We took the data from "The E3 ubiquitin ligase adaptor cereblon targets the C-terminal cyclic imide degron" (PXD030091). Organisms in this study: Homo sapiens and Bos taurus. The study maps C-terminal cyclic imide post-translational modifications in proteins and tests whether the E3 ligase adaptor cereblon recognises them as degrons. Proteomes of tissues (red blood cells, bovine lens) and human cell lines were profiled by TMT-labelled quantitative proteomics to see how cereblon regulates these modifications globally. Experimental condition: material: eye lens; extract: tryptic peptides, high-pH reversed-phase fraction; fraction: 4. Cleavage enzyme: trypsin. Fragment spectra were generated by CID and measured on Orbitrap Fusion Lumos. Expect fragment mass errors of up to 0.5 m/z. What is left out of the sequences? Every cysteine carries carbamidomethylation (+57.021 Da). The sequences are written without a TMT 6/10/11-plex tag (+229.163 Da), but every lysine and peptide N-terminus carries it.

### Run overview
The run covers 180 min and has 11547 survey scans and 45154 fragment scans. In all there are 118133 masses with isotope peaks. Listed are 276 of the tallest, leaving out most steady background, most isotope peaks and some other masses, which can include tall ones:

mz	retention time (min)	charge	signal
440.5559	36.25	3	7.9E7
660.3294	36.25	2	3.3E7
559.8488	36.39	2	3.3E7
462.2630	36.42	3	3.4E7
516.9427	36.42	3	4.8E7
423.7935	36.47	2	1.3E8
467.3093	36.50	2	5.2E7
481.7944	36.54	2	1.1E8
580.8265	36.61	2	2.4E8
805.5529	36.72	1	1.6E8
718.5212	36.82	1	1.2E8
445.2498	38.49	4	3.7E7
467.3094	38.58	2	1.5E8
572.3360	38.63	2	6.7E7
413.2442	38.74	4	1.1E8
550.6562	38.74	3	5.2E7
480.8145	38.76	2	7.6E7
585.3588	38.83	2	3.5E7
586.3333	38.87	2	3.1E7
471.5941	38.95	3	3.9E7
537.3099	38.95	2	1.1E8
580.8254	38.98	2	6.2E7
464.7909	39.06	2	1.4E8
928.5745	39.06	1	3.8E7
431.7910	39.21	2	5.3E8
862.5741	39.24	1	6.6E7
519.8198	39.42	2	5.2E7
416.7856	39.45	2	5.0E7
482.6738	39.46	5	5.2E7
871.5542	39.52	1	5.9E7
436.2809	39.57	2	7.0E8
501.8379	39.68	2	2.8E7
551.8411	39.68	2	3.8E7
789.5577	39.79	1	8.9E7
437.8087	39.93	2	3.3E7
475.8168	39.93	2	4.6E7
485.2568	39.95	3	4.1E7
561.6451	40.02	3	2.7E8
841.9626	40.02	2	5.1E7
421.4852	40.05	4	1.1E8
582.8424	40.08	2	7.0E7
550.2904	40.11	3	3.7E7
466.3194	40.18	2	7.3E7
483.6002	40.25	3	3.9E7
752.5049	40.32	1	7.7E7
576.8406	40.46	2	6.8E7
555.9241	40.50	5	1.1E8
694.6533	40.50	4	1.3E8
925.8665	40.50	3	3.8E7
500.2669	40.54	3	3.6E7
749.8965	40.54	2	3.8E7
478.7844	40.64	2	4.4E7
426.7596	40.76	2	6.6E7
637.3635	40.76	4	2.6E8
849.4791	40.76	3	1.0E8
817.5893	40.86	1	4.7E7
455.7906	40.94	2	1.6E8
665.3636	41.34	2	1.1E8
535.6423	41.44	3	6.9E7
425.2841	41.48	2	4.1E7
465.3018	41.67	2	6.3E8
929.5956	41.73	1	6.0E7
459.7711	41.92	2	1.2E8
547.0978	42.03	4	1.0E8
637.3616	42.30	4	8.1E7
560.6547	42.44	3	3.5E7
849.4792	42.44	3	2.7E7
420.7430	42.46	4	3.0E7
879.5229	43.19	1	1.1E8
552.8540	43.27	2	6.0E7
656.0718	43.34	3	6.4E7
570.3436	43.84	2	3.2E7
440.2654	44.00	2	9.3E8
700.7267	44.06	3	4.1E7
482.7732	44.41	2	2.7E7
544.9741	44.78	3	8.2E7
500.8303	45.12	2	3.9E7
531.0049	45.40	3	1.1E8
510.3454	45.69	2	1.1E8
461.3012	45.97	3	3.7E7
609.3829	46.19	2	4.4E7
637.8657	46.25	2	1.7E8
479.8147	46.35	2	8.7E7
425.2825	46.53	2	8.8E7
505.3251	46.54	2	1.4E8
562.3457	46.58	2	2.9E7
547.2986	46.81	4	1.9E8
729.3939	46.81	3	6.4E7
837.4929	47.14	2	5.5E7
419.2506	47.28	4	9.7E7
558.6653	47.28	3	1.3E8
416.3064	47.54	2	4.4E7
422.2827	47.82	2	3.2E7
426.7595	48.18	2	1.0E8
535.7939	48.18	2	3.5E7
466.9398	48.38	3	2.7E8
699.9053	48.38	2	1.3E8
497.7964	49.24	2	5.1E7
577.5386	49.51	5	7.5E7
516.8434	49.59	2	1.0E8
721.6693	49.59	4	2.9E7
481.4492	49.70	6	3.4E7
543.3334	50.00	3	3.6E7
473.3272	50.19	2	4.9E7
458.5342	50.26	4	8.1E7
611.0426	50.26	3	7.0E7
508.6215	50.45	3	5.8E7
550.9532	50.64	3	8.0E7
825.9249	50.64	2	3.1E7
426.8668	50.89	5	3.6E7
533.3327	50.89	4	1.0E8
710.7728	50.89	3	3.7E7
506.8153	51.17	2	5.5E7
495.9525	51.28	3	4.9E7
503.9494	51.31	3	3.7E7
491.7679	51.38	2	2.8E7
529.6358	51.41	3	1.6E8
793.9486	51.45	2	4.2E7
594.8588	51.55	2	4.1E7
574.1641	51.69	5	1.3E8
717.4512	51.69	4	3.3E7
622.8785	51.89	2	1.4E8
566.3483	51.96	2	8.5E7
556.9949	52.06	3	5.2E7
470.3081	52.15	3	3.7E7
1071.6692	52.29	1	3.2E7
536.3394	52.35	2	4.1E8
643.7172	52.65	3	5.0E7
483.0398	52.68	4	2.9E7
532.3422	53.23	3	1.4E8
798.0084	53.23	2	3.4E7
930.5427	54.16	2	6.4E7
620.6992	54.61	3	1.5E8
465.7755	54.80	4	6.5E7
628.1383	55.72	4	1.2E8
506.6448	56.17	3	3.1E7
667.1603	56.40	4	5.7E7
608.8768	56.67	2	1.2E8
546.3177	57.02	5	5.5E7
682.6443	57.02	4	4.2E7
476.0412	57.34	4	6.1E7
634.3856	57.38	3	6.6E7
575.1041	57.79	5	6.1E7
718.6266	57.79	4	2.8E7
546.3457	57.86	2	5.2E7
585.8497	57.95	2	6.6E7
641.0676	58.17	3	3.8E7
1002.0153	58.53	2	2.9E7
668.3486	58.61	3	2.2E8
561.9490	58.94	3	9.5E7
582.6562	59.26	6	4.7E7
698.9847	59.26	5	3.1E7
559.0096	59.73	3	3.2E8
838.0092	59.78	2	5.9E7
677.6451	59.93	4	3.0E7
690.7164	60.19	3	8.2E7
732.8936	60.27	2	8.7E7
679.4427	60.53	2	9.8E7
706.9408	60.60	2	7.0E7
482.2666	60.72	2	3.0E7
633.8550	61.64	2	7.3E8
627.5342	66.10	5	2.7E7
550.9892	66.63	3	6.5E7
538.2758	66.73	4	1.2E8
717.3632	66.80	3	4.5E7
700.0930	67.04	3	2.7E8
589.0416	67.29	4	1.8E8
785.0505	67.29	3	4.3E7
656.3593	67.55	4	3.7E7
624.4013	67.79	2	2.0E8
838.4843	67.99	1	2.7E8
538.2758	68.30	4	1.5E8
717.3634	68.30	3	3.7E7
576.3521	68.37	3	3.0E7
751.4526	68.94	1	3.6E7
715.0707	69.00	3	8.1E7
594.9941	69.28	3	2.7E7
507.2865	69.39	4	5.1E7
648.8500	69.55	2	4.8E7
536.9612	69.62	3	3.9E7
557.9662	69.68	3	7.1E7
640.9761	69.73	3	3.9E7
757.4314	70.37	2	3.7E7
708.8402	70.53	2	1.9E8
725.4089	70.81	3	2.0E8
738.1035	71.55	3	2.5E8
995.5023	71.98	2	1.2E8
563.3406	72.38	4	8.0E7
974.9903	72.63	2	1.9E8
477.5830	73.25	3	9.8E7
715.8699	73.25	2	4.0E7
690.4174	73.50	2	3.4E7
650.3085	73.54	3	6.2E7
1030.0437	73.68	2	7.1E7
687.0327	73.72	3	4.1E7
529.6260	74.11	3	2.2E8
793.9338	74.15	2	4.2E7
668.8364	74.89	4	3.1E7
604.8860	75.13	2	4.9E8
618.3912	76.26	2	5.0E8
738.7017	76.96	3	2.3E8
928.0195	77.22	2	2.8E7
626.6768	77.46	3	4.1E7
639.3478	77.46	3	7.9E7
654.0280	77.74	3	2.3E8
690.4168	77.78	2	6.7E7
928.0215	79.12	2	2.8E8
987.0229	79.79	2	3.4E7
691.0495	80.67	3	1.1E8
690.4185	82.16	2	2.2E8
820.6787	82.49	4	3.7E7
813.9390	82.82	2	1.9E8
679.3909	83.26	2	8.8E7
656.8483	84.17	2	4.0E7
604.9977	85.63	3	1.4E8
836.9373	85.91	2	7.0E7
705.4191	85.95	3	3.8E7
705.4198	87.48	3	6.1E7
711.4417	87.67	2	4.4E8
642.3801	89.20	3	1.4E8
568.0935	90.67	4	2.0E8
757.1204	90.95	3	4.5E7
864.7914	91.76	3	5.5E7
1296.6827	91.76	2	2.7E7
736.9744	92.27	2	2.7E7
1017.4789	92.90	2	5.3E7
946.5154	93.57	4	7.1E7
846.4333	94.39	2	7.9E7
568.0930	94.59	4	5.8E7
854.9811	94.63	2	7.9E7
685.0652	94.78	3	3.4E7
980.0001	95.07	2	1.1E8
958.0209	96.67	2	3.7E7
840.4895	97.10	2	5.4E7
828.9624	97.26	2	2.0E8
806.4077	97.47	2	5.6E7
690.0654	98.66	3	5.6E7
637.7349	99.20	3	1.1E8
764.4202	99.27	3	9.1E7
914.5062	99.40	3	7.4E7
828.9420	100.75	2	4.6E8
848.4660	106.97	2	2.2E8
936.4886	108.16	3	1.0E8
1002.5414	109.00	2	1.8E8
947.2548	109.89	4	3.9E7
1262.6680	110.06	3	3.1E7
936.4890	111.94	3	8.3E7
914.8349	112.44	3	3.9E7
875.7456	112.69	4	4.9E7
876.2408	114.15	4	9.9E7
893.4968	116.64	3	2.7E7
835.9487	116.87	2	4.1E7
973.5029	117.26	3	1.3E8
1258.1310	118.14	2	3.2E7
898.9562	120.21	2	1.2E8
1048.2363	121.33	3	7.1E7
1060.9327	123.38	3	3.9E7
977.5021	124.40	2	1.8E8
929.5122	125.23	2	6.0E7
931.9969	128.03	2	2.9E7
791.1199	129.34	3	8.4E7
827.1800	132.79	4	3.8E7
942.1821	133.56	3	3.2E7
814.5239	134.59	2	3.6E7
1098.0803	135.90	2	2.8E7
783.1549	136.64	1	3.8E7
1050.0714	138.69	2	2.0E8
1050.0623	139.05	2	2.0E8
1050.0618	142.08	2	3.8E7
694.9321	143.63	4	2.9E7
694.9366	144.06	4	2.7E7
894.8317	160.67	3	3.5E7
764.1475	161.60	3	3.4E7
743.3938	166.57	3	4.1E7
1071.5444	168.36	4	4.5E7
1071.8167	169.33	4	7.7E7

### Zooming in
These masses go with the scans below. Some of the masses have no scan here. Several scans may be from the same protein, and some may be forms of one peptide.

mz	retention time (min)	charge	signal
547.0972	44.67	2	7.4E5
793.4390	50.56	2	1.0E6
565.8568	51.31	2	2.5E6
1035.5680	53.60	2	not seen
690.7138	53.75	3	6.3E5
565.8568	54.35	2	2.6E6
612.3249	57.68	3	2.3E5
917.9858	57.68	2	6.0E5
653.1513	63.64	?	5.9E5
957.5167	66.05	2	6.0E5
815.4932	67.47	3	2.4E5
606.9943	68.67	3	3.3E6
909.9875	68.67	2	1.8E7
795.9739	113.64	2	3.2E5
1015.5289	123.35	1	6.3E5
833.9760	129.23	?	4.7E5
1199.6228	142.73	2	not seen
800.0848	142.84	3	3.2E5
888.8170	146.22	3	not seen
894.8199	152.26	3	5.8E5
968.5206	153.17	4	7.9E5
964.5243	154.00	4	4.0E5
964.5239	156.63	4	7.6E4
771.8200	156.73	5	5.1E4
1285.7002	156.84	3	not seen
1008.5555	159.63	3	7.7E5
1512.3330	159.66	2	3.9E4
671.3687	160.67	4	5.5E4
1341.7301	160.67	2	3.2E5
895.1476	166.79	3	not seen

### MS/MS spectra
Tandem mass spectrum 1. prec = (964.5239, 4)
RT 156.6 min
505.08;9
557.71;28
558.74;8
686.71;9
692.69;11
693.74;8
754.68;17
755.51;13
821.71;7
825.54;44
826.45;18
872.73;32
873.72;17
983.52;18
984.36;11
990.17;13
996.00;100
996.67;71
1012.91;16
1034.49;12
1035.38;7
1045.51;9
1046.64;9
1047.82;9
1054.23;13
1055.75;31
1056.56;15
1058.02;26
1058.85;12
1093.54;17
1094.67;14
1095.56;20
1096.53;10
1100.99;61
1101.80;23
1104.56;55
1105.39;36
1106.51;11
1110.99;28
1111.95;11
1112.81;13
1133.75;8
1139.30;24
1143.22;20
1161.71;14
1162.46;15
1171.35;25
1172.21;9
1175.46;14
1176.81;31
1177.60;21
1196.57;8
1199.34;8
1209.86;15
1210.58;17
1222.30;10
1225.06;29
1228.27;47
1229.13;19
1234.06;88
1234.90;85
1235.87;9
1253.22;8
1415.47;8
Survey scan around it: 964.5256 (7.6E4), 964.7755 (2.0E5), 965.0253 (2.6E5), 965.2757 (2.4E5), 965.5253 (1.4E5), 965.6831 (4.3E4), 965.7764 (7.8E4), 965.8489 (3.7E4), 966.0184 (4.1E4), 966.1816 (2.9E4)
ID: VIDEANSSKMDLESQIESLKEELGFLSR [good]
Protein: Phakinin (BFSP2, Q28177)
Fragment assignments:
754.68 y_11 2+
821.71 y_7
983.52 y_15 2+
996.00 y_22 3+
1045.51 b_8
1047.82 y_16 2+
1104.56 y_17 2+
1161.71 y_18 2+

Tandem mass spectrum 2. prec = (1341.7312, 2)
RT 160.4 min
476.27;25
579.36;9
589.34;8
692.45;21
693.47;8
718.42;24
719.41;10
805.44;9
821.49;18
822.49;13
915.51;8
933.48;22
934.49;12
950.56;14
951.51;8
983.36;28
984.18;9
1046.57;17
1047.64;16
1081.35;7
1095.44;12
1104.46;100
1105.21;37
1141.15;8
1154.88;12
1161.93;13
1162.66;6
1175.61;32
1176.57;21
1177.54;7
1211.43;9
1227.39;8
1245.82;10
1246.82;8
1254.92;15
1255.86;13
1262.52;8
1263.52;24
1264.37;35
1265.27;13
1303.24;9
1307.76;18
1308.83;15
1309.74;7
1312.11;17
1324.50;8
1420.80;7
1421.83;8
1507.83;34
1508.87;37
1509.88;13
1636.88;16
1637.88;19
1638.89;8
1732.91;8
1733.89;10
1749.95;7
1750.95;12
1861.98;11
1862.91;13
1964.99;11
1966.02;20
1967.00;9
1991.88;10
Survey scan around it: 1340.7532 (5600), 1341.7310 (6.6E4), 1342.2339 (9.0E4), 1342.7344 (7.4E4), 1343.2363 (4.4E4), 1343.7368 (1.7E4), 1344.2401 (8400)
Relative to scan 1, the neutral mass is about 1172.62 Da lighter. Shared peaks include scan 1's y_7, y_15 2+, y_17 2+ and y_18 2+.
ID: MDLESQIESLKEELGFLSR [good]
Protein: Phakinin (BFSP2, Q28177)
Fragment assignments:
476.27 b_2
579.36 y_5
589.34 b_3
692.45 y_6
693.47 y_6 M+1
718.42 b_4
719.41 b_4 M+1
805.44 b_5
821.49 y_7
915.51 b_6-H2O
933.48 b_6
934.49 b_6 M+1
950.56 y_8
951.51 y_8 M+1
983.36 y_15 2+
1046.57 b_7
1081.35 b_15 2+
1104.46 y_17 2+
1154.88 b_16 2+
1161.93 y_18 2+
1175.61 b_8
1176.57 b_8 M+1
1254.92 b_18 2+
1262.52 b_9
1307.76 y_9
1308.83 y_9 M+1
1420.80 y_10
1421.83 y_10 M+1
1507.83 y_11
1508.87 y_11 M+1
1636.88 y_12
1637.88 y_12 M+1
1749.95 y_13
1861.98 b_12
1862.91 b_12 M+1
1964.99 y_15

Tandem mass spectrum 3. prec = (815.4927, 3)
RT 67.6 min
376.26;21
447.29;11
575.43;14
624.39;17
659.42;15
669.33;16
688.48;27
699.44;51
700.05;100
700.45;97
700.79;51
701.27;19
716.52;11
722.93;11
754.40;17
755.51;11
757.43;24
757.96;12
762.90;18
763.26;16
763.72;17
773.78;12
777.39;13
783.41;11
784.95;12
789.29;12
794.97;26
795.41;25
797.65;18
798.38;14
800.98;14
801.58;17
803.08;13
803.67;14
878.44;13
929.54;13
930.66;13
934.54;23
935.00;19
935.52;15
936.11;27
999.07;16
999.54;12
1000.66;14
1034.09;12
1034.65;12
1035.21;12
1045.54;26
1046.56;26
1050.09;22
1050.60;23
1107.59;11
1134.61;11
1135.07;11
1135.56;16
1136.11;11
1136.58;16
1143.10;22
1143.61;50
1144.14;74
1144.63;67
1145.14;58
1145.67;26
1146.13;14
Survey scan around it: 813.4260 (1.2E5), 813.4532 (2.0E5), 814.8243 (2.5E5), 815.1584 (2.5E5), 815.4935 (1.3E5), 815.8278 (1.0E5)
ID: DVEKN(deam)RLQAGALLQAK via the M+2 peak [good]
Protein: Phakinin (BFSP2, Q28177)
Fragment assignments:
376.26 y_1
447.29 y_2
575.43 y_3
688.48 y_4
699.44 y_11 2+
700.45 y_15 3+
757.43 b_9 2+ or y_12 2+
801.58 y_5
929.54 y_7
930.66 b_4
934.54 b_13 2+
1000.66 y_8
1034.09 b_15 2+
1045.54 b_5

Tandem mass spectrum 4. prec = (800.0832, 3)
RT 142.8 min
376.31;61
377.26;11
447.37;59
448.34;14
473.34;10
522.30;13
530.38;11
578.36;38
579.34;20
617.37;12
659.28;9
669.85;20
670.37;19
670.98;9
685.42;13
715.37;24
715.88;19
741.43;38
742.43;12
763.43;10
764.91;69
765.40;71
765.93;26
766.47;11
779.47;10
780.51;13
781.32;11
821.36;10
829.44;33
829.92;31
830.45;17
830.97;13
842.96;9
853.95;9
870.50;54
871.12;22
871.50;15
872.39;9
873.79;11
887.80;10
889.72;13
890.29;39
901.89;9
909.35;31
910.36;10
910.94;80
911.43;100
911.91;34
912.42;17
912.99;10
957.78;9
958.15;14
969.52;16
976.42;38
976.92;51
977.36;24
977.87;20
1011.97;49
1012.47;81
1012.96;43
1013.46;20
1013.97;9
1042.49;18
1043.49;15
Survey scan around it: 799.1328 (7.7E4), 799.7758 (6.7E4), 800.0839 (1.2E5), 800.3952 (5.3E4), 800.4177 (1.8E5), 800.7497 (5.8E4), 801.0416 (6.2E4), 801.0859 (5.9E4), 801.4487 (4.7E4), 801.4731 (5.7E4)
ID: DLGAVEDLGGCLVEYMAK [good]
Protein: Phakinin (BFSP2, Q28177)
Fragment assignments:
376.31 y_1
377.26 y_1 M+1
447.37 y_2
448.34 y_2 M+1
578.36 y_3
685.42 b_5
715.37 b_12 2+
741.43 y_4
742.43 y_4 M+1
765.40 b_13 2+
829.44 b_14 2+
870.50 y_5
910.94 b_15 2+
969.52 y_6
976.92 b_16 2+
1012.47 b_17 2+

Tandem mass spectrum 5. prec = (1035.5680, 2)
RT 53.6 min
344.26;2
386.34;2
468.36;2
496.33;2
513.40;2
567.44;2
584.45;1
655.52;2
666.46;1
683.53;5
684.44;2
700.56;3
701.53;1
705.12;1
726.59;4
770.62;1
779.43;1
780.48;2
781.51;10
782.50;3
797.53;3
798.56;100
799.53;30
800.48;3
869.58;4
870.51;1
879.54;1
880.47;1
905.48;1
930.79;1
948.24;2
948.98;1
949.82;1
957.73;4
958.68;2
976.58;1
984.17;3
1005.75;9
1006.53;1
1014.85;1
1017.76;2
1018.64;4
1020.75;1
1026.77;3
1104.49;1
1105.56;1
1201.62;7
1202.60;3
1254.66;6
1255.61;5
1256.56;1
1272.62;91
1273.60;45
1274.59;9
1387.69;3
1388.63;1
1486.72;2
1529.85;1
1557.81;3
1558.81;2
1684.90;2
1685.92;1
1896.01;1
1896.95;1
ID: RVVVDAPAGASSSMPLQR [firm]
Protein: Phakinin (BFSP2, Q28177)
Fragment assignments:
386.34 b_1
468.36 b_2-NH3
513.40 y_4
567.44 b_3-NH3
584.45 b_3
655.52 a_4
666.46 b_4-NH3
683.53 b_4
684.44 b_4 M+1
781.51 b_5-NH3
782.50 b_5-NH3 M+1
798.56 b_5
799.53 b_5 M+1
869.58 b_6
870.51 b_6 M+1
905.48 y_8
1026.77 precursor-H2O 2+
1201.62 y_12
1202.60 y_12 M+1
1254.66 y_13-H2O
1272.62 y_13
1273.60 y_13 M+1
1387.69 y_14
1388.63 y_14 M+1
1557.81 b_14
1558.81 b_14 M+1
1896.01 b_17
1896.95 b_17 M+1

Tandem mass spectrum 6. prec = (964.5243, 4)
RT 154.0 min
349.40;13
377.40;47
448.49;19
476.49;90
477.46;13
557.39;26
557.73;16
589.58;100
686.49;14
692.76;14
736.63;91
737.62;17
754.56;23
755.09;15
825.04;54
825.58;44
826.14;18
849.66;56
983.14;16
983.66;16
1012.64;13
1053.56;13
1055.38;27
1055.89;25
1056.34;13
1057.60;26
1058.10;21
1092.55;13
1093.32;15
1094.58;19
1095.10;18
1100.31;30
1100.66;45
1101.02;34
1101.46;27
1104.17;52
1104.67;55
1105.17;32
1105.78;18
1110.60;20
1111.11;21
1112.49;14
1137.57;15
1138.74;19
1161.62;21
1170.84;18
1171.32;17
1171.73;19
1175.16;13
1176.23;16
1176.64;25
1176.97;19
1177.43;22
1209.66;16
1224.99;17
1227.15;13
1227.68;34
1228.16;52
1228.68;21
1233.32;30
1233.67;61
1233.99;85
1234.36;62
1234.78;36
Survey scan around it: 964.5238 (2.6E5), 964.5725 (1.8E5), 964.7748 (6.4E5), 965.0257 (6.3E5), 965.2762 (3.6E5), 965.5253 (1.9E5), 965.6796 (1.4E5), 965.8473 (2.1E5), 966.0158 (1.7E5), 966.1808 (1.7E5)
The same precursor as scan 1, but 3 min earlier. Recurring here: scan 1's y_11 2+, y_15 2+, y_17 2+ and y_18 2+.
ID: VIDEANSSKMDLESQIESLKEELGFLSR [firm]
Protein: Phakinin (BFSP2, Q28177)
Fragment assignments:
557.39 b_3
686.49 b_4
736.63 y_17 3+
754.56 y_11 2+
825.04 b_11 2+
983.14 y_15 2+
1053.56 b_15 2+
1100.66 y_25 3+
1104.17 y_17 2+
1138.74 y_26 3+
1161.62 y_18 2+
1227.15 y_19 2+

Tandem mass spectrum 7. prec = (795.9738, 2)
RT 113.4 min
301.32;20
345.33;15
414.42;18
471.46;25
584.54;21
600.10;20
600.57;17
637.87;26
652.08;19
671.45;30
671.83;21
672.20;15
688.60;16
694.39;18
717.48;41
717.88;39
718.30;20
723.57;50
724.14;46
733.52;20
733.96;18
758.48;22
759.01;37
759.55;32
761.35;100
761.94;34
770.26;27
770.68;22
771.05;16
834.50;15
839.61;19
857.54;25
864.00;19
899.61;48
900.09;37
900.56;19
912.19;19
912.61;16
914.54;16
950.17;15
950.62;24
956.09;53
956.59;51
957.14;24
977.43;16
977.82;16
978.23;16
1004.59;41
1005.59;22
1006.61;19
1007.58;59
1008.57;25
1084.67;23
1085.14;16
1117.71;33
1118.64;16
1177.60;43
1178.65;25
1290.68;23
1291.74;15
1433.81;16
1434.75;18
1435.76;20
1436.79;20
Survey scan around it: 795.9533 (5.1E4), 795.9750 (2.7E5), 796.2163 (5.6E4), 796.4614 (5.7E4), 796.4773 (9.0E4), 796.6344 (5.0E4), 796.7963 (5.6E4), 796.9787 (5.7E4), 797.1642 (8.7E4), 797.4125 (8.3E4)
ID: ALGISSVFLQ(deam)GLR [good]
Protein: Phakinin (BFSP2, Q28177)
Fragment assignments:
301.32 b_1
345.33 y_3
414.42 b_2
471.46 b_3
584.54 b_4
671.45 b_5
758.48 b_6
839.61 b_7-H2O
857.54 b_7
1004.59 b_8
1005.59 b_8 M+1
1007.58 y_9
1008.57 y_9 M+1
1117.71 b_9
1118.64 b_9 M+1
1177.60 y_11
1178.65 y_11 M+1
1290.68 y_12
1291.74 y_12 M+1

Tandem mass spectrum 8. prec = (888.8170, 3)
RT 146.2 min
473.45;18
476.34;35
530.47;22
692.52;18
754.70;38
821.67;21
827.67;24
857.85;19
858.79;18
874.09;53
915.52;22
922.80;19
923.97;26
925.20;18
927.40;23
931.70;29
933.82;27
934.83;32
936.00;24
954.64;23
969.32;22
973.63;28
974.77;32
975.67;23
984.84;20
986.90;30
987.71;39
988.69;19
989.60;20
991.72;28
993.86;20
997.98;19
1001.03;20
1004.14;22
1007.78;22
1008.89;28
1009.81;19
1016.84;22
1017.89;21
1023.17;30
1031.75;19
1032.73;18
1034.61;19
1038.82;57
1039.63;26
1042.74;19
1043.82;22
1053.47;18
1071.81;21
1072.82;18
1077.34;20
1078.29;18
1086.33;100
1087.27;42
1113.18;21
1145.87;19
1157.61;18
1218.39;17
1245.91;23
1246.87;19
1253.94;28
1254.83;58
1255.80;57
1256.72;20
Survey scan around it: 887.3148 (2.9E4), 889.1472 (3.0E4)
ID: MDLESQIE(-h2o)SLKEELGFLSR [tentative]; alternatively MDLE(-h2o)SQIESLKEELGFLSR [speculative]; alternatively MDLES(-h2o)QIESLKEELGFLSR [speculative]
Positional isomers that this scan does not fully resolve.
Protein: Phakinin (BFSP2, Q28177)
Fragment assignments, taking the likeliest candidate:
476.34 b_2
692.52 y_6
754.70 y_11 2+
915.52 b_6-H2O
922.80 b_12 2+
1038.82 y_16 2+
1043.82 b_14 2+
1145.87 b_16 2+
1157.61 b_8
1245.91 b_18 2+

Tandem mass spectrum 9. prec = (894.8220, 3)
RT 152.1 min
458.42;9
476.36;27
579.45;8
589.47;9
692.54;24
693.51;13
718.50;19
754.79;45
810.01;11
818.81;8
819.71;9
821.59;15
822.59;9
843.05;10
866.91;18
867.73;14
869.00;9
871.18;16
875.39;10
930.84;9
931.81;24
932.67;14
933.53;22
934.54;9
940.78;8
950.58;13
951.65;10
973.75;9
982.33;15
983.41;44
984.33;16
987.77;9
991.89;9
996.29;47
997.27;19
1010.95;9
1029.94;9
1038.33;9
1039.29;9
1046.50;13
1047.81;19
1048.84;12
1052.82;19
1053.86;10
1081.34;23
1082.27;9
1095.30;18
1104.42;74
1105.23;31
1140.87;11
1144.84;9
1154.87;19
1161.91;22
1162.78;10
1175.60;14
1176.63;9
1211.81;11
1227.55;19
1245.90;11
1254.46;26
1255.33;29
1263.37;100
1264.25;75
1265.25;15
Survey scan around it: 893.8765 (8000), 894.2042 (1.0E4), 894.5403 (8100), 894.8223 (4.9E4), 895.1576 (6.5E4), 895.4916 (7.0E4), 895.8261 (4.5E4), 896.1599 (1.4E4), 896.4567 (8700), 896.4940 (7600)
Same neutral mass as scan 2, at another charge, but 8 min earlier. The peaks in common include that scan's b_16 2+, y_5, y_6, y_7, y_8, y_15 2+, y_17 2+ and y_18 2+.
ID: MDLESQIESLKEELGFLSR [good]
Protein: Phakinin (BFSP2, Q28177)
Fragment assignments:
476.36 b_2
579.45 y_5
589.47 b_3
692.54 y_6
693.51 y_6 M+1
718.50 b_4
754.79 y_11 2+
821.59 y_7
822.59 y_7 M+1
931.81 b_12 2+
933.53 b_6
934.54 b_6 M+1
950.58 y_8
983.41 y_15 2+
996.29 b_13 2+
1046.50 b_7
1047.81 y_16 2+
1052.82 b_14 2+
1081.34 b_15 2+
1104.42 y_17 2+
1154.87 b_16 2+
1161.91 y_18 2+
1175.60 b_8
1176.63 b_8 M+1

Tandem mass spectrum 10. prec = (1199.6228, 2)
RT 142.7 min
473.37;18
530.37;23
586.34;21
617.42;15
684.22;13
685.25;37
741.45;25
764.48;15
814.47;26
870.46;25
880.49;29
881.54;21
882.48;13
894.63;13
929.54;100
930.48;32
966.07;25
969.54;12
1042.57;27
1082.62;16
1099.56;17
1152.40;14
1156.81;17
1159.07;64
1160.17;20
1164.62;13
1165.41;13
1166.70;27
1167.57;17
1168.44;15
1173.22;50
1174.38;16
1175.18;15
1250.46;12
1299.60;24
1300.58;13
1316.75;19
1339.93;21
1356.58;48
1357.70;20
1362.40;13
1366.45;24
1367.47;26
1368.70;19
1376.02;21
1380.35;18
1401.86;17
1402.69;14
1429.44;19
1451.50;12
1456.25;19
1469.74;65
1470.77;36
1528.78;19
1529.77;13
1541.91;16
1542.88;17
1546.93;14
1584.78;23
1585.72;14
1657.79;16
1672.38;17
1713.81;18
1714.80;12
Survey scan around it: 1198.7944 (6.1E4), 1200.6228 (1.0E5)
Same neutral mass as scan 4, in a different charge state and at about the same time. The peaks in common include that scan's b_5, y_4, y_5 and y_6.
ID: DLGAVEDLGGCLVEYMAK [firm]
Protein: Phakinin (BFSP2, Q28177)
Fragment assignments:
586.34 b_4
685.25 b_5
741.45 y_4
814.47 b_6
870.46 y_5
929.54 b_7
930.48 b_7 M+1
969.54 y_6
1042.57 b_8
1082.62 y_7
1099.56 b_9
1299.60 y_9
1300.58 y_9 M+1
1316.75 b_11
1356.58 y_10
1357.70 y_10 M+1
1469.74 y_11
1470.77 y_11 M+1
1528.78 b_13
1529.77 b_13 M+1
1584.78 y_12
1585.72 y_12 M+1
1657.79 b_14
1713.81 y_13
1714.80 y_13 M+1

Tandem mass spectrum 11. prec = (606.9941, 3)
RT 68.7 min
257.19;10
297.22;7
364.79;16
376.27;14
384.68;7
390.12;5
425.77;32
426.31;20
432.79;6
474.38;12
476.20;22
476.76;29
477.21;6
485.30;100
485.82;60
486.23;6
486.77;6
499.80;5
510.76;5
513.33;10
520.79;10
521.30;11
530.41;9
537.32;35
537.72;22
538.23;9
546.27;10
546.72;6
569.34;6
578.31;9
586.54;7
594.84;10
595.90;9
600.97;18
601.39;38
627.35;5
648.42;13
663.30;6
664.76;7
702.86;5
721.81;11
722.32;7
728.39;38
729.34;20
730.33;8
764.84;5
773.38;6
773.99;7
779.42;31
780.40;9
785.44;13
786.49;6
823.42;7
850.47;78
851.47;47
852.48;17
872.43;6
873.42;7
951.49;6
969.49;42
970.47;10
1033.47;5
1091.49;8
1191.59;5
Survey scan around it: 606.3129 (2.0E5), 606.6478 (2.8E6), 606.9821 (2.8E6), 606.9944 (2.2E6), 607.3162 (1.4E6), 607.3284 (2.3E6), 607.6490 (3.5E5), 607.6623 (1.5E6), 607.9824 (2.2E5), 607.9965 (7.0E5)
ID: VYVGMAPSGPTGGLGAR [firm]
Protein: Phakinin (BFSP2, Q28177)
Fragment assignments:
364.79 y_8 2+
425.77 b_6 2+
474.38 b_2-H2O or b_7 2+
476.20 y_11-H2O 2+
485.30 y_11 2+
513.33 y_6-NH3
520.79 y_12 2+
530.41 y_6
537.32 b_9-H2O 2+
546.27 b_9 2+
594.84 b_10 2+
600.97 precursor-H2O 3+
648.42 b_4
728.39 y_8
729.34 y_8 M+1
779.42 b_5
780.40 b_5 M+1
785.44 y_9
786.49 y_9 M+1
850.47 b_6
851.47 b_6 M+1
872.43 y_10
951.49 y_11-H2O
969.49 y_11
970.47 y_11 M+1
1091.49 b_9

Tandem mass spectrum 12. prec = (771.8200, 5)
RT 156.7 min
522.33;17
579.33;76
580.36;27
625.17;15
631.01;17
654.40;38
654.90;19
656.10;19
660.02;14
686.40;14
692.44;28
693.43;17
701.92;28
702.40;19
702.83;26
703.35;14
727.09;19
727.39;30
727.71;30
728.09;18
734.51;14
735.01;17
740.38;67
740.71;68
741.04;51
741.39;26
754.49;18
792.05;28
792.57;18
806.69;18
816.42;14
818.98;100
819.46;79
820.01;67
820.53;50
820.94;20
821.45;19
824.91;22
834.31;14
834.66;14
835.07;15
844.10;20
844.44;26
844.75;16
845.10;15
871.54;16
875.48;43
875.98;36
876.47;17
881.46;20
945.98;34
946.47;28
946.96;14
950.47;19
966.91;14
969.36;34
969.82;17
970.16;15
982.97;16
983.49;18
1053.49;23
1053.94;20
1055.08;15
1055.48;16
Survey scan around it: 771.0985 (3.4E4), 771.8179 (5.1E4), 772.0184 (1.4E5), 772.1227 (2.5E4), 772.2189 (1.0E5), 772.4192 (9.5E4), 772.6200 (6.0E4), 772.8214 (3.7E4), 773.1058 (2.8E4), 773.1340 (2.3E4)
The same neutral mass as scan 6, in a different charge state, but 3 min later. Shared peaks include that scan's b_4, b_15 2+ and y_15 2+.
ID: VIDEANSSKMDLESQIESLKEELGFLSR [firm]
Protein: Phakinin (BFSP2, Q28177)
Fragment assignments:
522.33 y_4
579.33 y_5
580.36 y_5 M+1
654.40 y_9 2+
686.40 b_4
692.44 y_6
871.54 b_6
875.48 y_13 2+
945.98 b_13 2+
950.47 y_8
969.36 b_20 3+
982.97 y_15 2+
1053.49 b_15 2+

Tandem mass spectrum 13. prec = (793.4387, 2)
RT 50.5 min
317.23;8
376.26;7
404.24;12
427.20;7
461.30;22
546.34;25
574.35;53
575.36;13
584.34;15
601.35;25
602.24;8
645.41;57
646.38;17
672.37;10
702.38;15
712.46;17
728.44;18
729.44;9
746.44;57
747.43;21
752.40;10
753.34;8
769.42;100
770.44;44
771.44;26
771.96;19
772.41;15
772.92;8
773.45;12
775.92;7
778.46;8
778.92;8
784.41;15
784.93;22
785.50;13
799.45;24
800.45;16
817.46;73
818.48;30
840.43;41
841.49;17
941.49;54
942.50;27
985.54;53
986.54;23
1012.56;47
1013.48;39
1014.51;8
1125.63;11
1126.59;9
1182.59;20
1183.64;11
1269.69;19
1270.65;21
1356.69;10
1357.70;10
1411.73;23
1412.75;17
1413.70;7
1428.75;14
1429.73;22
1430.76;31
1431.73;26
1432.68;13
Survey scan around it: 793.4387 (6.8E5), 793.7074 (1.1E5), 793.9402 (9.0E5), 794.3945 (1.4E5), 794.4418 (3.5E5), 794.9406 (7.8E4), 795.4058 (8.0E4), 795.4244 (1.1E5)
ID: SSGLATAPAPSLER [firm]
Protein: Phakinin (BFSP2, Q28177)
Fragment assignments:
317.23 b_1
376.26 a_2
404.24 b_2
461.30 b_3
546.34 a_4
574.35 b_4
575.36 b_4 M+1
584.34 y_5-NH3
601.35 y_5
602.24 y_5 M+1
645.41 b_5
646.38 b_5 M+1
672.37 y_6
728.44 b_6-H2O
729.44 b_6-H2O M+1
746.44 b_6
747.43 b_6 M+1
752.40 y_7-NH3
769.42 y_7
770.44 y_7 M+1
784.41 precursor-H2O 2+
799.45 b_7-H2O
800.45 b_7-H2O M+1
817.46 b_7
818.48 b_7 M+1
840.43 y_8
841.49 y_8 M+1
941.49 y_9
942.50 y_9 M+1
985.54 b_9
986.54 b_9 M+1
1012.56 y_10
1125.63 y_11
1126.59 y_11 M+1
1182.59 y_12
1183.64 y_12 M+1
1269.69 y_13
1411.73 b_13
1412.75 b_13 M+1

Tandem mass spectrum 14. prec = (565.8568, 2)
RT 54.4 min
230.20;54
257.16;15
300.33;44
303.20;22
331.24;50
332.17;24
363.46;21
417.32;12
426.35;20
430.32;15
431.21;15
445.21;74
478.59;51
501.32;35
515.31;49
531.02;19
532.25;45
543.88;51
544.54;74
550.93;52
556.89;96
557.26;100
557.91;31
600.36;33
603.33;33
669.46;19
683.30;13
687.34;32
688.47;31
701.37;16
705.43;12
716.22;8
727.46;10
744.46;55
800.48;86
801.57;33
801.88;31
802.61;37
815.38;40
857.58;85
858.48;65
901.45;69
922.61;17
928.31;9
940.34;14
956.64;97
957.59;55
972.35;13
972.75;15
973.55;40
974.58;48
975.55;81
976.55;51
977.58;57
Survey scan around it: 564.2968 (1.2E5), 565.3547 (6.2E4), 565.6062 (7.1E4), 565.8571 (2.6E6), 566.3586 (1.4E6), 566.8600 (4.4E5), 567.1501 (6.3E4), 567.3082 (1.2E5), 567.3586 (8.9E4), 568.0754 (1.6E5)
ID: TVAVSGLVR [firm]
Protein: Phakinin (BFSP2, Q28177)
Fragment assignments:
257.16 y_2-NH3 or y_5-H2O 2+
303.20 a_1
331.24 b_1
426.35 y_4-H2O
430.32 b_2
501.32 b_3
557.26 precursor-H2O 2+
600.36 b_4
669.46 b_5-H2O
687.34 b_5
701.37 y_7
744.46 b_6
800.48 y_8
801.57 y_8 M+1
857.58 b_7
956.64 b_8
957.59 b_8 M+1

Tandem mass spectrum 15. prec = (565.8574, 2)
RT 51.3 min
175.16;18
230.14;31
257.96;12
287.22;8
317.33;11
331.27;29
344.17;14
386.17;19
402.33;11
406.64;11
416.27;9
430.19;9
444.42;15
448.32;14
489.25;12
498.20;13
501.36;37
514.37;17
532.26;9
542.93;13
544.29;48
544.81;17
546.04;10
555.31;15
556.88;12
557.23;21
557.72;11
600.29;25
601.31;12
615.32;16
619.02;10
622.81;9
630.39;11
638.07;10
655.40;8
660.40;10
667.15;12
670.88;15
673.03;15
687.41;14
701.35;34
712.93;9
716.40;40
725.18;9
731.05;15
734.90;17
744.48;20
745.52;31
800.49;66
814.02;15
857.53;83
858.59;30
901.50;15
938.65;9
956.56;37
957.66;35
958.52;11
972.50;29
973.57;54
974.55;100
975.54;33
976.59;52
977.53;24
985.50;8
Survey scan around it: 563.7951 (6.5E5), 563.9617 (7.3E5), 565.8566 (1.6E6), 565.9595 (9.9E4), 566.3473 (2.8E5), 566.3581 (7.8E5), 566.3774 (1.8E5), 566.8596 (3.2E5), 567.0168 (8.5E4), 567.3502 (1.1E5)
Same precursor as scan 14, but 3 min earlier. Recurring here: scan 14's b_2, b_3, b_5, b_6, b_7, b_8, y_7 and y_8.
ID: TVAVSGLVR [firm]
Protein: Phakinin (BFSP2, Q28177)
Fragment assignments:
175.16 y_1
331.27 b_1
402.33 a_2
430.19 b_2
444.42 y_4
501.36 b_3
556.88 precursor-H2O 2+
630.39 y_6
687.41 b_5
701.35 y_7
744.48 b_6
800.49 y_8
857.53 b_7
858.59 b_7 M+1
938.65 b_8-H2O
956.56 b_8

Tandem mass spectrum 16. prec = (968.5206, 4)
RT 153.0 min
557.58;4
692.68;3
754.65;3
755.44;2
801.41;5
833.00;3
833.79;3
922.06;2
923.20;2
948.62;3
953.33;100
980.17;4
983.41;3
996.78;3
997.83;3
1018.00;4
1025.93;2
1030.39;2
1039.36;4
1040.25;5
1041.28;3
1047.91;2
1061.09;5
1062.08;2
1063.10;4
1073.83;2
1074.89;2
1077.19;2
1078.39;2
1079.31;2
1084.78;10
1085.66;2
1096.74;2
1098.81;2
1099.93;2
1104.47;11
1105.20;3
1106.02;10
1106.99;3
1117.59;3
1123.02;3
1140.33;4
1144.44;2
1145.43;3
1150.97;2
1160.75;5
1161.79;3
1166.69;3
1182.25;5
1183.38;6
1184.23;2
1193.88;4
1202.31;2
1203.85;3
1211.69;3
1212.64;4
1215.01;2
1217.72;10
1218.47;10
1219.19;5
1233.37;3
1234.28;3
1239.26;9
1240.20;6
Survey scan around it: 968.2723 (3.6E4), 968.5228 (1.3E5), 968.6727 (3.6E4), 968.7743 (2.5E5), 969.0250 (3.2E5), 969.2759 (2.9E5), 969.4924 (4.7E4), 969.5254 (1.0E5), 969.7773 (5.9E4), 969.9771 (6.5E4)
ID: VIDEANSSKM(ox)DLESQIESLKEELGFLSR [firm]
Protein: Phakinin (BFSP2, Q28177)
Fragment assignments:
1104.47 y_17 2+
1106.02 y_25 3+

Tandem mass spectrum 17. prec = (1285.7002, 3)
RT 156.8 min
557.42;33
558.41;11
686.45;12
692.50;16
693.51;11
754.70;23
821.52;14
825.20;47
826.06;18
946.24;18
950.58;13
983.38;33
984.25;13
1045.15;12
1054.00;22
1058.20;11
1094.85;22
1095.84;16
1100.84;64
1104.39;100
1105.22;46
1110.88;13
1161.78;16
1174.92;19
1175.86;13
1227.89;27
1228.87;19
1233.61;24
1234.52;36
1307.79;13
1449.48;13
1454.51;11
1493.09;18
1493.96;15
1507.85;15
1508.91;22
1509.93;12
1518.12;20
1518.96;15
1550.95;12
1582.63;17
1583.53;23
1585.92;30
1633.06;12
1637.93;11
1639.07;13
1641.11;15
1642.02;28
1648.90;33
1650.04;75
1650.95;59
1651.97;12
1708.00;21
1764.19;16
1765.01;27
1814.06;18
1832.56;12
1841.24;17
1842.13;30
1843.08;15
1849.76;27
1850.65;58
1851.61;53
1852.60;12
Same neutral mass as scan 6, in a different charge state, but 3 min later. Recurring here: scan 6's b_3, b_4, b_11 2+, b_15 2+, y_11 2+, y_15 2+, y_17 2+ and y_18 2+.
ID: VIDEANSSKMDLESQIESLKEELGFLSR [good]
Protein: Phakinin (BFSP2, Q28177)
Fragment assignments:
557.42 b_3
558.41 b_3 M+1
686.45 b_4
692.50 y_6
754.70 y_11 2+
821.52 y_7
825.20 b_11 2+
946.24 b_13 2+
950.58 y_8
983.38 y_15 2+
1054.00 b_15 2+
1104.39 y_17 2+
1161.78 y_18 2+
1174.92 b_17 2+
1307.79 y_9
1449.48 y_21 2+
1493.09 y_22 2+
1507.85 y_11
1508.91 b_21-H2O 2+
1518.12 b_21 2+
1582.63 b_22 2+
1639.07 b_23 2+
1648.90 b_11
1650.04 y_25 2+
1764.19 y_27 2+
1841.24 b_27 2+

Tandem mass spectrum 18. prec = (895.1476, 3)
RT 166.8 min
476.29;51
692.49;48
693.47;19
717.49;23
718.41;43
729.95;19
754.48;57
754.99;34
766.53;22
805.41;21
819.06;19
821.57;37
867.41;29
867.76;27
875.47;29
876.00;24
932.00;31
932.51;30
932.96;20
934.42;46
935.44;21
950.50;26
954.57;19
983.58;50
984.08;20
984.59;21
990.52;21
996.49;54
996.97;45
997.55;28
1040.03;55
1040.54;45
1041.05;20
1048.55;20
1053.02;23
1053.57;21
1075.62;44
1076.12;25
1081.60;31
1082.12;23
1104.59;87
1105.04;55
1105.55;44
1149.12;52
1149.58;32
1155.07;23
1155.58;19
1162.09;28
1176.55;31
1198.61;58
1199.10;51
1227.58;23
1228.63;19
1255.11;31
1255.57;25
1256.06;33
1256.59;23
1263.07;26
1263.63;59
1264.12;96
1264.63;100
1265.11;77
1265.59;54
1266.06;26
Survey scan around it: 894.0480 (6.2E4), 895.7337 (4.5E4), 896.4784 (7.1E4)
Relative to scan 2, the neutral mass is about 0.97 Da heavier. The peaks in common include that scan's b_16 2+, b_18 2+, y_6, y_7, y_8, y_15 2+, y_17 2+ and y_18 2+.
ID: MDLESQ(deam)IESLKEELGFLSR [firm]
Protein: Phakinin (BFSP2, Q28177)
Fragment assignments:
476.29 b_2
692.49 y_6
693.47 y_6 M+1
718.41 b_4
754.48 y_11 2+
805.41 b_5
819.06 y_12 2+
821.57 y_7
867.41 b_11 2+
875.47 y_13 2+
932.00 b_12 2+
934.42 b_6
935.44 b_6 M+1
950.50 y_8
983.58 y_15 2+
996.49 b_13 2+
1048.55 y_16 2+
1053.02 b_14 2+
1081.60 b_15 2+
1104.59 y_17 2+
1155.07 b_16 2+
1162.09 y_18 2+
1176.55 b_8
1255.11 b_18 2+
1263.63 b_9

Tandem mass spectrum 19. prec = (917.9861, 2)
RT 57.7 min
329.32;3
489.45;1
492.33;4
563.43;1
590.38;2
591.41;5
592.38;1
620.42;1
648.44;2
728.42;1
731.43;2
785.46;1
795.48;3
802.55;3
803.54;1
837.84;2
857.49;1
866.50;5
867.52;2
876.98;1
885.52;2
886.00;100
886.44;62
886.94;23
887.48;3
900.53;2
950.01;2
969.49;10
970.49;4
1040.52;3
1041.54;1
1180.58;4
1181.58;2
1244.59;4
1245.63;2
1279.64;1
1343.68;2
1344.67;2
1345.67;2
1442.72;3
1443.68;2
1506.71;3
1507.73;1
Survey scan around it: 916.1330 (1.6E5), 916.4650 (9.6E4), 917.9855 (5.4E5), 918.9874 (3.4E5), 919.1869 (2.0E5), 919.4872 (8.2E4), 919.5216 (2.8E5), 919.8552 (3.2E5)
Compared with scan 11, this peptide measures about 16.00 Da heavier. Recurring here: that scan's b_4 and y_11. Shifted by that mass: scan 11's b_5 to 795.48, b_6 to 866.50.
ID: VYVGM(ox)APSGPTGGLGAR [good]
Protein: Phakinin (BFSP2, Q28177)
Fragment assignments:
329.32 b_1
492.33 b_2
563.43 a_3
591.41 b_3
592.38 b_3 M+1
648.44 b_4
795.48 b_5
866.50 b_6
867.52 b_6 M+1
969.49 y_11
970.49 y_11 M+1
1040.52 y_12
1041.54 y_12 M+1
1244.59 y_14
1245.63 y_14 M+1
1343.68 y_15
1345.67 b_12-NH3
1506.71 y_16
1507.73 y_16 M+1

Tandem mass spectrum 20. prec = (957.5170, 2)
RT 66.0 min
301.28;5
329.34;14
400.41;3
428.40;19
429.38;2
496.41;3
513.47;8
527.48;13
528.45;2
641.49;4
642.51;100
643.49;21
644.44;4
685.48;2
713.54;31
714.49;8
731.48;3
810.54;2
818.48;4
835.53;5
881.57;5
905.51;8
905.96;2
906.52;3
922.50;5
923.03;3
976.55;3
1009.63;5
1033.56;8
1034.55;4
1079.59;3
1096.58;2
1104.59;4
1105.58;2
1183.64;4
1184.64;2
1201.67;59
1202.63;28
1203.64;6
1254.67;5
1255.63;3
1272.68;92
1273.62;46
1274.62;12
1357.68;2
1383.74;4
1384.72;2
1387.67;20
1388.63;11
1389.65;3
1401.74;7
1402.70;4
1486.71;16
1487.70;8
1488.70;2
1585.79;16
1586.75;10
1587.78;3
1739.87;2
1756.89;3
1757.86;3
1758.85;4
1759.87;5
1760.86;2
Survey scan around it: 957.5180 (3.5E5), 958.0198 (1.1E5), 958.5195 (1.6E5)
Relative to scan 5, the neutral mass is about 156.10 Da lighter. Shared peaks include that scan's y_4, y_8, y_12, y_13 and y_14. Shifted by that mass: that scan's b_3 to 428.40 (b_2 here), b_4 to 527.48 (b_3 here), b_5 to 642.51 (b_4 here), b_6 to 713.54 (b_5 here), b_14 to 1401.74 (b_13 here).
ID: VVVDAPAGASSSMPLQR [firm]
Protein: Phakinin (BFSP2, Q28177)
Fragment assignments:
301.28 a_1
329.34 b_1
400.41 a_2
428.40 b_2
429.38 b_2 M+1
496.41 y_4-NH3
513.47 y_4
527.48 b_3
528.45 b_3 M+1
642.51 b_4
643.49 b_4 M+1
644.44 y_5
685.48 a_5
713.54 b_5
714.49 b_5 M+1
731.48 y_6
810.54 b_6
818.48 y_7
881.57 b_7
905.51 y_8
976.55 y_9
1009.63 b_9
1033.56 y_10
1034.55 y_10 M+1
1096.58 b_10
1104.59 y_11
1105.58 y_11 M+1
1201.67 y_12
1202.63 y_12 M+1
1254.67 y_13-H2O
1272.68 y_13
1273.62 y_13 M+1
1383.74 b_13-H2O
1384.72 b_13-H2O M+1
1387.67 y_14
1388.63 y_14 M+1
1401.74 b_13
1402.70 b_13 M+1
1486.71 y_15
1487.70 y_15 M+1
1585.79 y_16
1586.75 y_16 M+1
1739.87 b_16

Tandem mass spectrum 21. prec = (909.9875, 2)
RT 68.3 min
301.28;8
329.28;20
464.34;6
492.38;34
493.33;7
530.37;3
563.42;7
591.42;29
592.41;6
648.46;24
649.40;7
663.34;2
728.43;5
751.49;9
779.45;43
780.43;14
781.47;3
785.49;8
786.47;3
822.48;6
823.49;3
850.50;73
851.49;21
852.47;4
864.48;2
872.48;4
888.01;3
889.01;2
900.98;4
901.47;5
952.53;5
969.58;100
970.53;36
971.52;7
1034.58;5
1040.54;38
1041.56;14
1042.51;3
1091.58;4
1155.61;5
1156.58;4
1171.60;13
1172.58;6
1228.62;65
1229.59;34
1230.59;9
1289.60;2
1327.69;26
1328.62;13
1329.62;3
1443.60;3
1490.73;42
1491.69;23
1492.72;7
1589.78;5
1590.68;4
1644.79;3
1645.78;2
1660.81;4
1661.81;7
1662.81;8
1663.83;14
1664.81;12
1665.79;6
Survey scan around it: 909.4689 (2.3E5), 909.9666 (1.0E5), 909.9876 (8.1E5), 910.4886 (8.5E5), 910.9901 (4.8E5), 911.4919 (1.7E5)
The same neutral mass as scan 11, in a different charge state and at about the same time. Shared peaks include that scan's b_5, b_6, b_9, y_6, y_8, y_9, y_10 and y_11.
ID: VYVGMAPSGPTGGLGAR [firm]
Protein: Phakinin (BFSP2, Q28177)
Fragment assignments:
301.28 a_1
329.28 b_1
464.34 a_2
492.38 b_2
493.33 b_2 M+1
530.37 y_6
563.42 a_3
591.42 b_3
592.41 b_3 M+1
648.46 b_4
649.40 b_4 M+1
728.43 y_8
751.49 a_5
779.45 b_5
780.43 b_5 M+1
785.49 y_9
786.47 y_9 M+1
822.48 a_6
850.50 b_6
851.49 b_6 M+1
872.48 y_10
900.98 precursor-H2O 2+
952.53 y_11-NH3
969.58 y_11
970.53 y_11 M+1
1034.58 b_8
1040.54 y_12
1041.56 y_12 M+1
1091.58 b_9
1171.60 y_13
1172.58 y_13 M+1
1228.62 y_14
1229.59 y_14 M+1
1289.60 b_11
1327.69 y_15
1328.62 y_15 M+1
1490.73 y_16
1491.69 y_16 M+1
1644.79 b_16
1645.78 b_16 M+1

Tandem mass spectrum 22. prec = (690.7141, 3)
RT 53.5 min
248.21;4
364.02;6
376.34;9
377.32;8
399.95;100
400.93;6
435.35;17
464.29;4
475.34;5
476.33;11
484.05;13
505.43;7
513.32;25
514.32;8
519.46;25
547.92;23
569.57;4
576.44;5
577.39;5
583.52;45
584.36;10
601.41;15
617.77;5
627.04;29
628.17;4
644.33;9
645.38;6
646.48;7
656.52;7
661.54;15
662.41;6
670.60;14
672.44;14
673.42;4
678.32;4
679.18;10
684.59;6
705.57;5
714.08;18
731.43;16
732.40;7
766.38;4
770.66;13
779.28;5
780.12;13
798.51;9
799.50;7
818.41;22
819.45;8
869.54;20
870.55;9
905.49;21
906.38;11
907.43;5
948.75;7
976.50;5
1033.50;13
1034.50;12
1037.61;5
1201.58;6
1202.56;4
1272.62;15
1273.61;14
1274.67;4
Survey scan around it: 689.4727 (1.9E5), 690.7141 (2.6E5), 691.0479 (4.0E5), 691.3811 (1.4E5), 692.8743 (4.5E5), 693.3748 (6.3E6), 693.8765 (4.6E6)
The same neutral mass as scan 5, at another charge and at about the same time. Shared peaks include that scan's b_5, b_6, y_4, y_8, y_12 and y_13.
ID: RVVVDAPAGASSSMPLQR [firm]
Protein: Phakinin (BFSP2, Q28177)
Fragment assignments:
399.95 b_5 2+
435.35 b_6 2+
484.05 b_7 2+
513.32 y_4
514.32 y_4 M+1
519.46 b_8 2+
547.92 b_9 2+
583.52 b_10 2+
601.41 y_12 2+
627.04 b_11 2+
644.33 y_5
661.54 b_12-H2O 2+
670.60 b_12 2+
714.08 b_13 2+
731.43 y_6
732.40 y_6 M+1
798.51 b_5
818.41 y_7
819.45 y_7 M+1
869.54 b_6
870.55 b_6 M+1
905.49 y_8
906.38 y_8 M+1
976.50 y_9
1033.50 y_10
1037.61 b_8
1201.58 y_12
1202.56 y_12 M+1
1272.62 y_13
1273.61 y_13 M+1

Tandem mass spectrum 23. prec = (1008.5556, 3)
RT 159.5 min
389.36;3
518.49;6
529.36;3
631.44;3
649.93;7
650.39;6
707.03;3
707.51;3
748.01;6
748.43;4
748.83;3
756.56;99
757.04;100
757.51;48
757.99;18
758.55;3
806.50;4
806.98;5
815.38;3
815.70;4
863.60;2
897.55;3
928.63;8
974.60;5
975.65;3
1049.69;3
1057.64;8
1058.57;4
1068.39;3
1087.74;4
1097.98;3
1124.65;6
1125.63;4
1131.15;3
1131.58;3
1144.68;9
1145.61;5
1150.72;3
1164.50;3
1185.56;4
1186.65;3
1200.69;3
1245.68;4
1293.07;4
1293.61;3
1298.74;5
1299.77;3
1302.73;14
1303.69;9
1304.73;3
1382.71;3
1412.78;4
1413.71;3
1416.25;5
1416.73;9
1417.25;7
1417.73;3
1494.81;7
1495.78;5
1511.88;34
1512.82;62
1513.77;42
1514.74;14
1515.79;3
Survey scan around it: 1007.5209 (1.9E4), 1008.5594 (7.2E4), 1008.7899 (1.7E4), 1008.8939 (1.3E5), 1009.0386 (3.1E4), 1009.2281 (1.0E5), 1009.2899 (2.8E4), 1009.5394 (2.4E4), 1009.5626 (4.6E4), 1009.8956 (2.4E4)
ID: QLAGSELEQLNVPIGTGLDDILETIR [firm]
Protein: Phakinin (BFSP2, Q28177)
Fragment assignments:
389.36 y_3
518.49 y_4
631.44 y_5
757.04 y_14 2+
806.50 y_15 2+
863.60 y_16 2+
928.63 b_7
974.60 y_8
975.65 y_8 M+1
1057.64 b_8
1058.57 b_8 M+1
1087.74 y_9
1144.68 y_10
1145.61 y_10 M+1
1245.68 y_11
1298.74 b_10
1299.77 b_10 M+1
1302.73 y_12
1303.69 y_12 M+1
1412.78 b_11
1413.71 b_11 M+1
1416.73 b_25-H2O 2+ or b_25-NH3 2+
1511.88 b_12
1512.82 y_14
1513.77 y_14 M+1

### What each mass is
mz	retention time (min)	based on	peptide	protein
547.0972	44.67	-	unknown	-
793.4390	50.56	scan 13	SSGLATAPAPSLER	BFSP2
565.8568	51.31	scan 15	TVAVSGLVR	BFSP2
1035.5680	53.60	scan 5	RVVVDAPAGASSSMPLQR	BFSP2
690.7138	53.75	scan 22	RVVVDAPAGASSSMPLQR	BFSP2
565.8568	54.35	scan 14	TVAVSGLVR	BFSP2
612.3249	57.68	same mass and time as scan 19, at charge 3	VYVGM(ox)APSGPTGGLGAR	BFSP2
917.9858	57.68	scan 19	VYVGM(ox)APSGPTGGLGAR	BFSP2
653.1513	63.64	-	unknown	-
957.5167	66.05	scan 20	VVVDAPAGASSSMPLQR	BFSP2
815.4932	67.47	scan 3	DVEKN(deam)RLQAGALLQAK via the M+2 peak	BFSP2
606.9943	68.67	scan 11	VYVGMAPSGPTGGLGAR	BFSP2
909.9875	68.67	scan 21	VYVGMAPSGPTGGLGAR	BFSP2
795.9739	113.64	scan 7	ALGISSVFLQ(deam)GLR	BFSP2
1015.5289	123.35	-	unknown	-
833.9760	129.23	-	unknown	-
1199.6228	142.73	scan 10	DLGAVEDLGGCLVEYMAK	BFSP2
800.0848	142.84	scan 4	DLGAVEDLGGCLVEYMAK	BFSP2
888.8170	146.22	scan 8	MDLESQIE(-h2o)SLKEELGFLSR (site uncertain)	BFSP2
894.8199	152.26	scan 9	MDLESQIESLKEELGFLSR	BFSP2
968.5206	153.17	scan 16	VIDEANSSKM(ox)DLESQIESLKEELGFLSR	BFSP2
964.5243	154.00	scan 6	VIDEANSSKMDLESQIESLKEELGFLSR	BFSP2
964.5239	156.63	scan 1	VIDEANSSKMDLESQIESLKEELGFLSR	BFSP2
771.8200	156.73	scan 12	VIDEANSSKMDLESQIESLKEELGFLSR	BFSP2
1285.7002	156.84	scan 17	VIDEANSSKMDLESQIESLKEELGFLSR	BFSP2
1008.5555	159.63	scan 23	QLAGSELEQLNVPIGTGLDDILETIR	BFSP2
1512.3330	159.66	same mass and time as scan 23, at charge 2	QLAGSELEQLNVPIGTGLDDILETIR	BFSP2
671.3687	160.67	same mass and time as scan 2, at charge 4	MDLESQIESLKEELGFLSR	BFSP2
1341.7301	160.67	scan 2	MDLESQIESLKEELGFLSR	BFSP2
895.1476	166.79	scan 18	MDLESQ(deam)IESLKEELGFLSR	BFSP2

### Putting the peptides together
- Scans 1, 2, 3, 4, 5, 6, 7, 8, 9, 10, 11, 12, 13, 14, 15, 16, 17, 18, 19, 20, 21, 22 and 23: 11 peptides of Phakinin (BFSP2, Q28177). These scans cover residues 5-22, 44-52, 56-72, 77-121, 212-239, 251-276 and 282-297 of its 415 residues.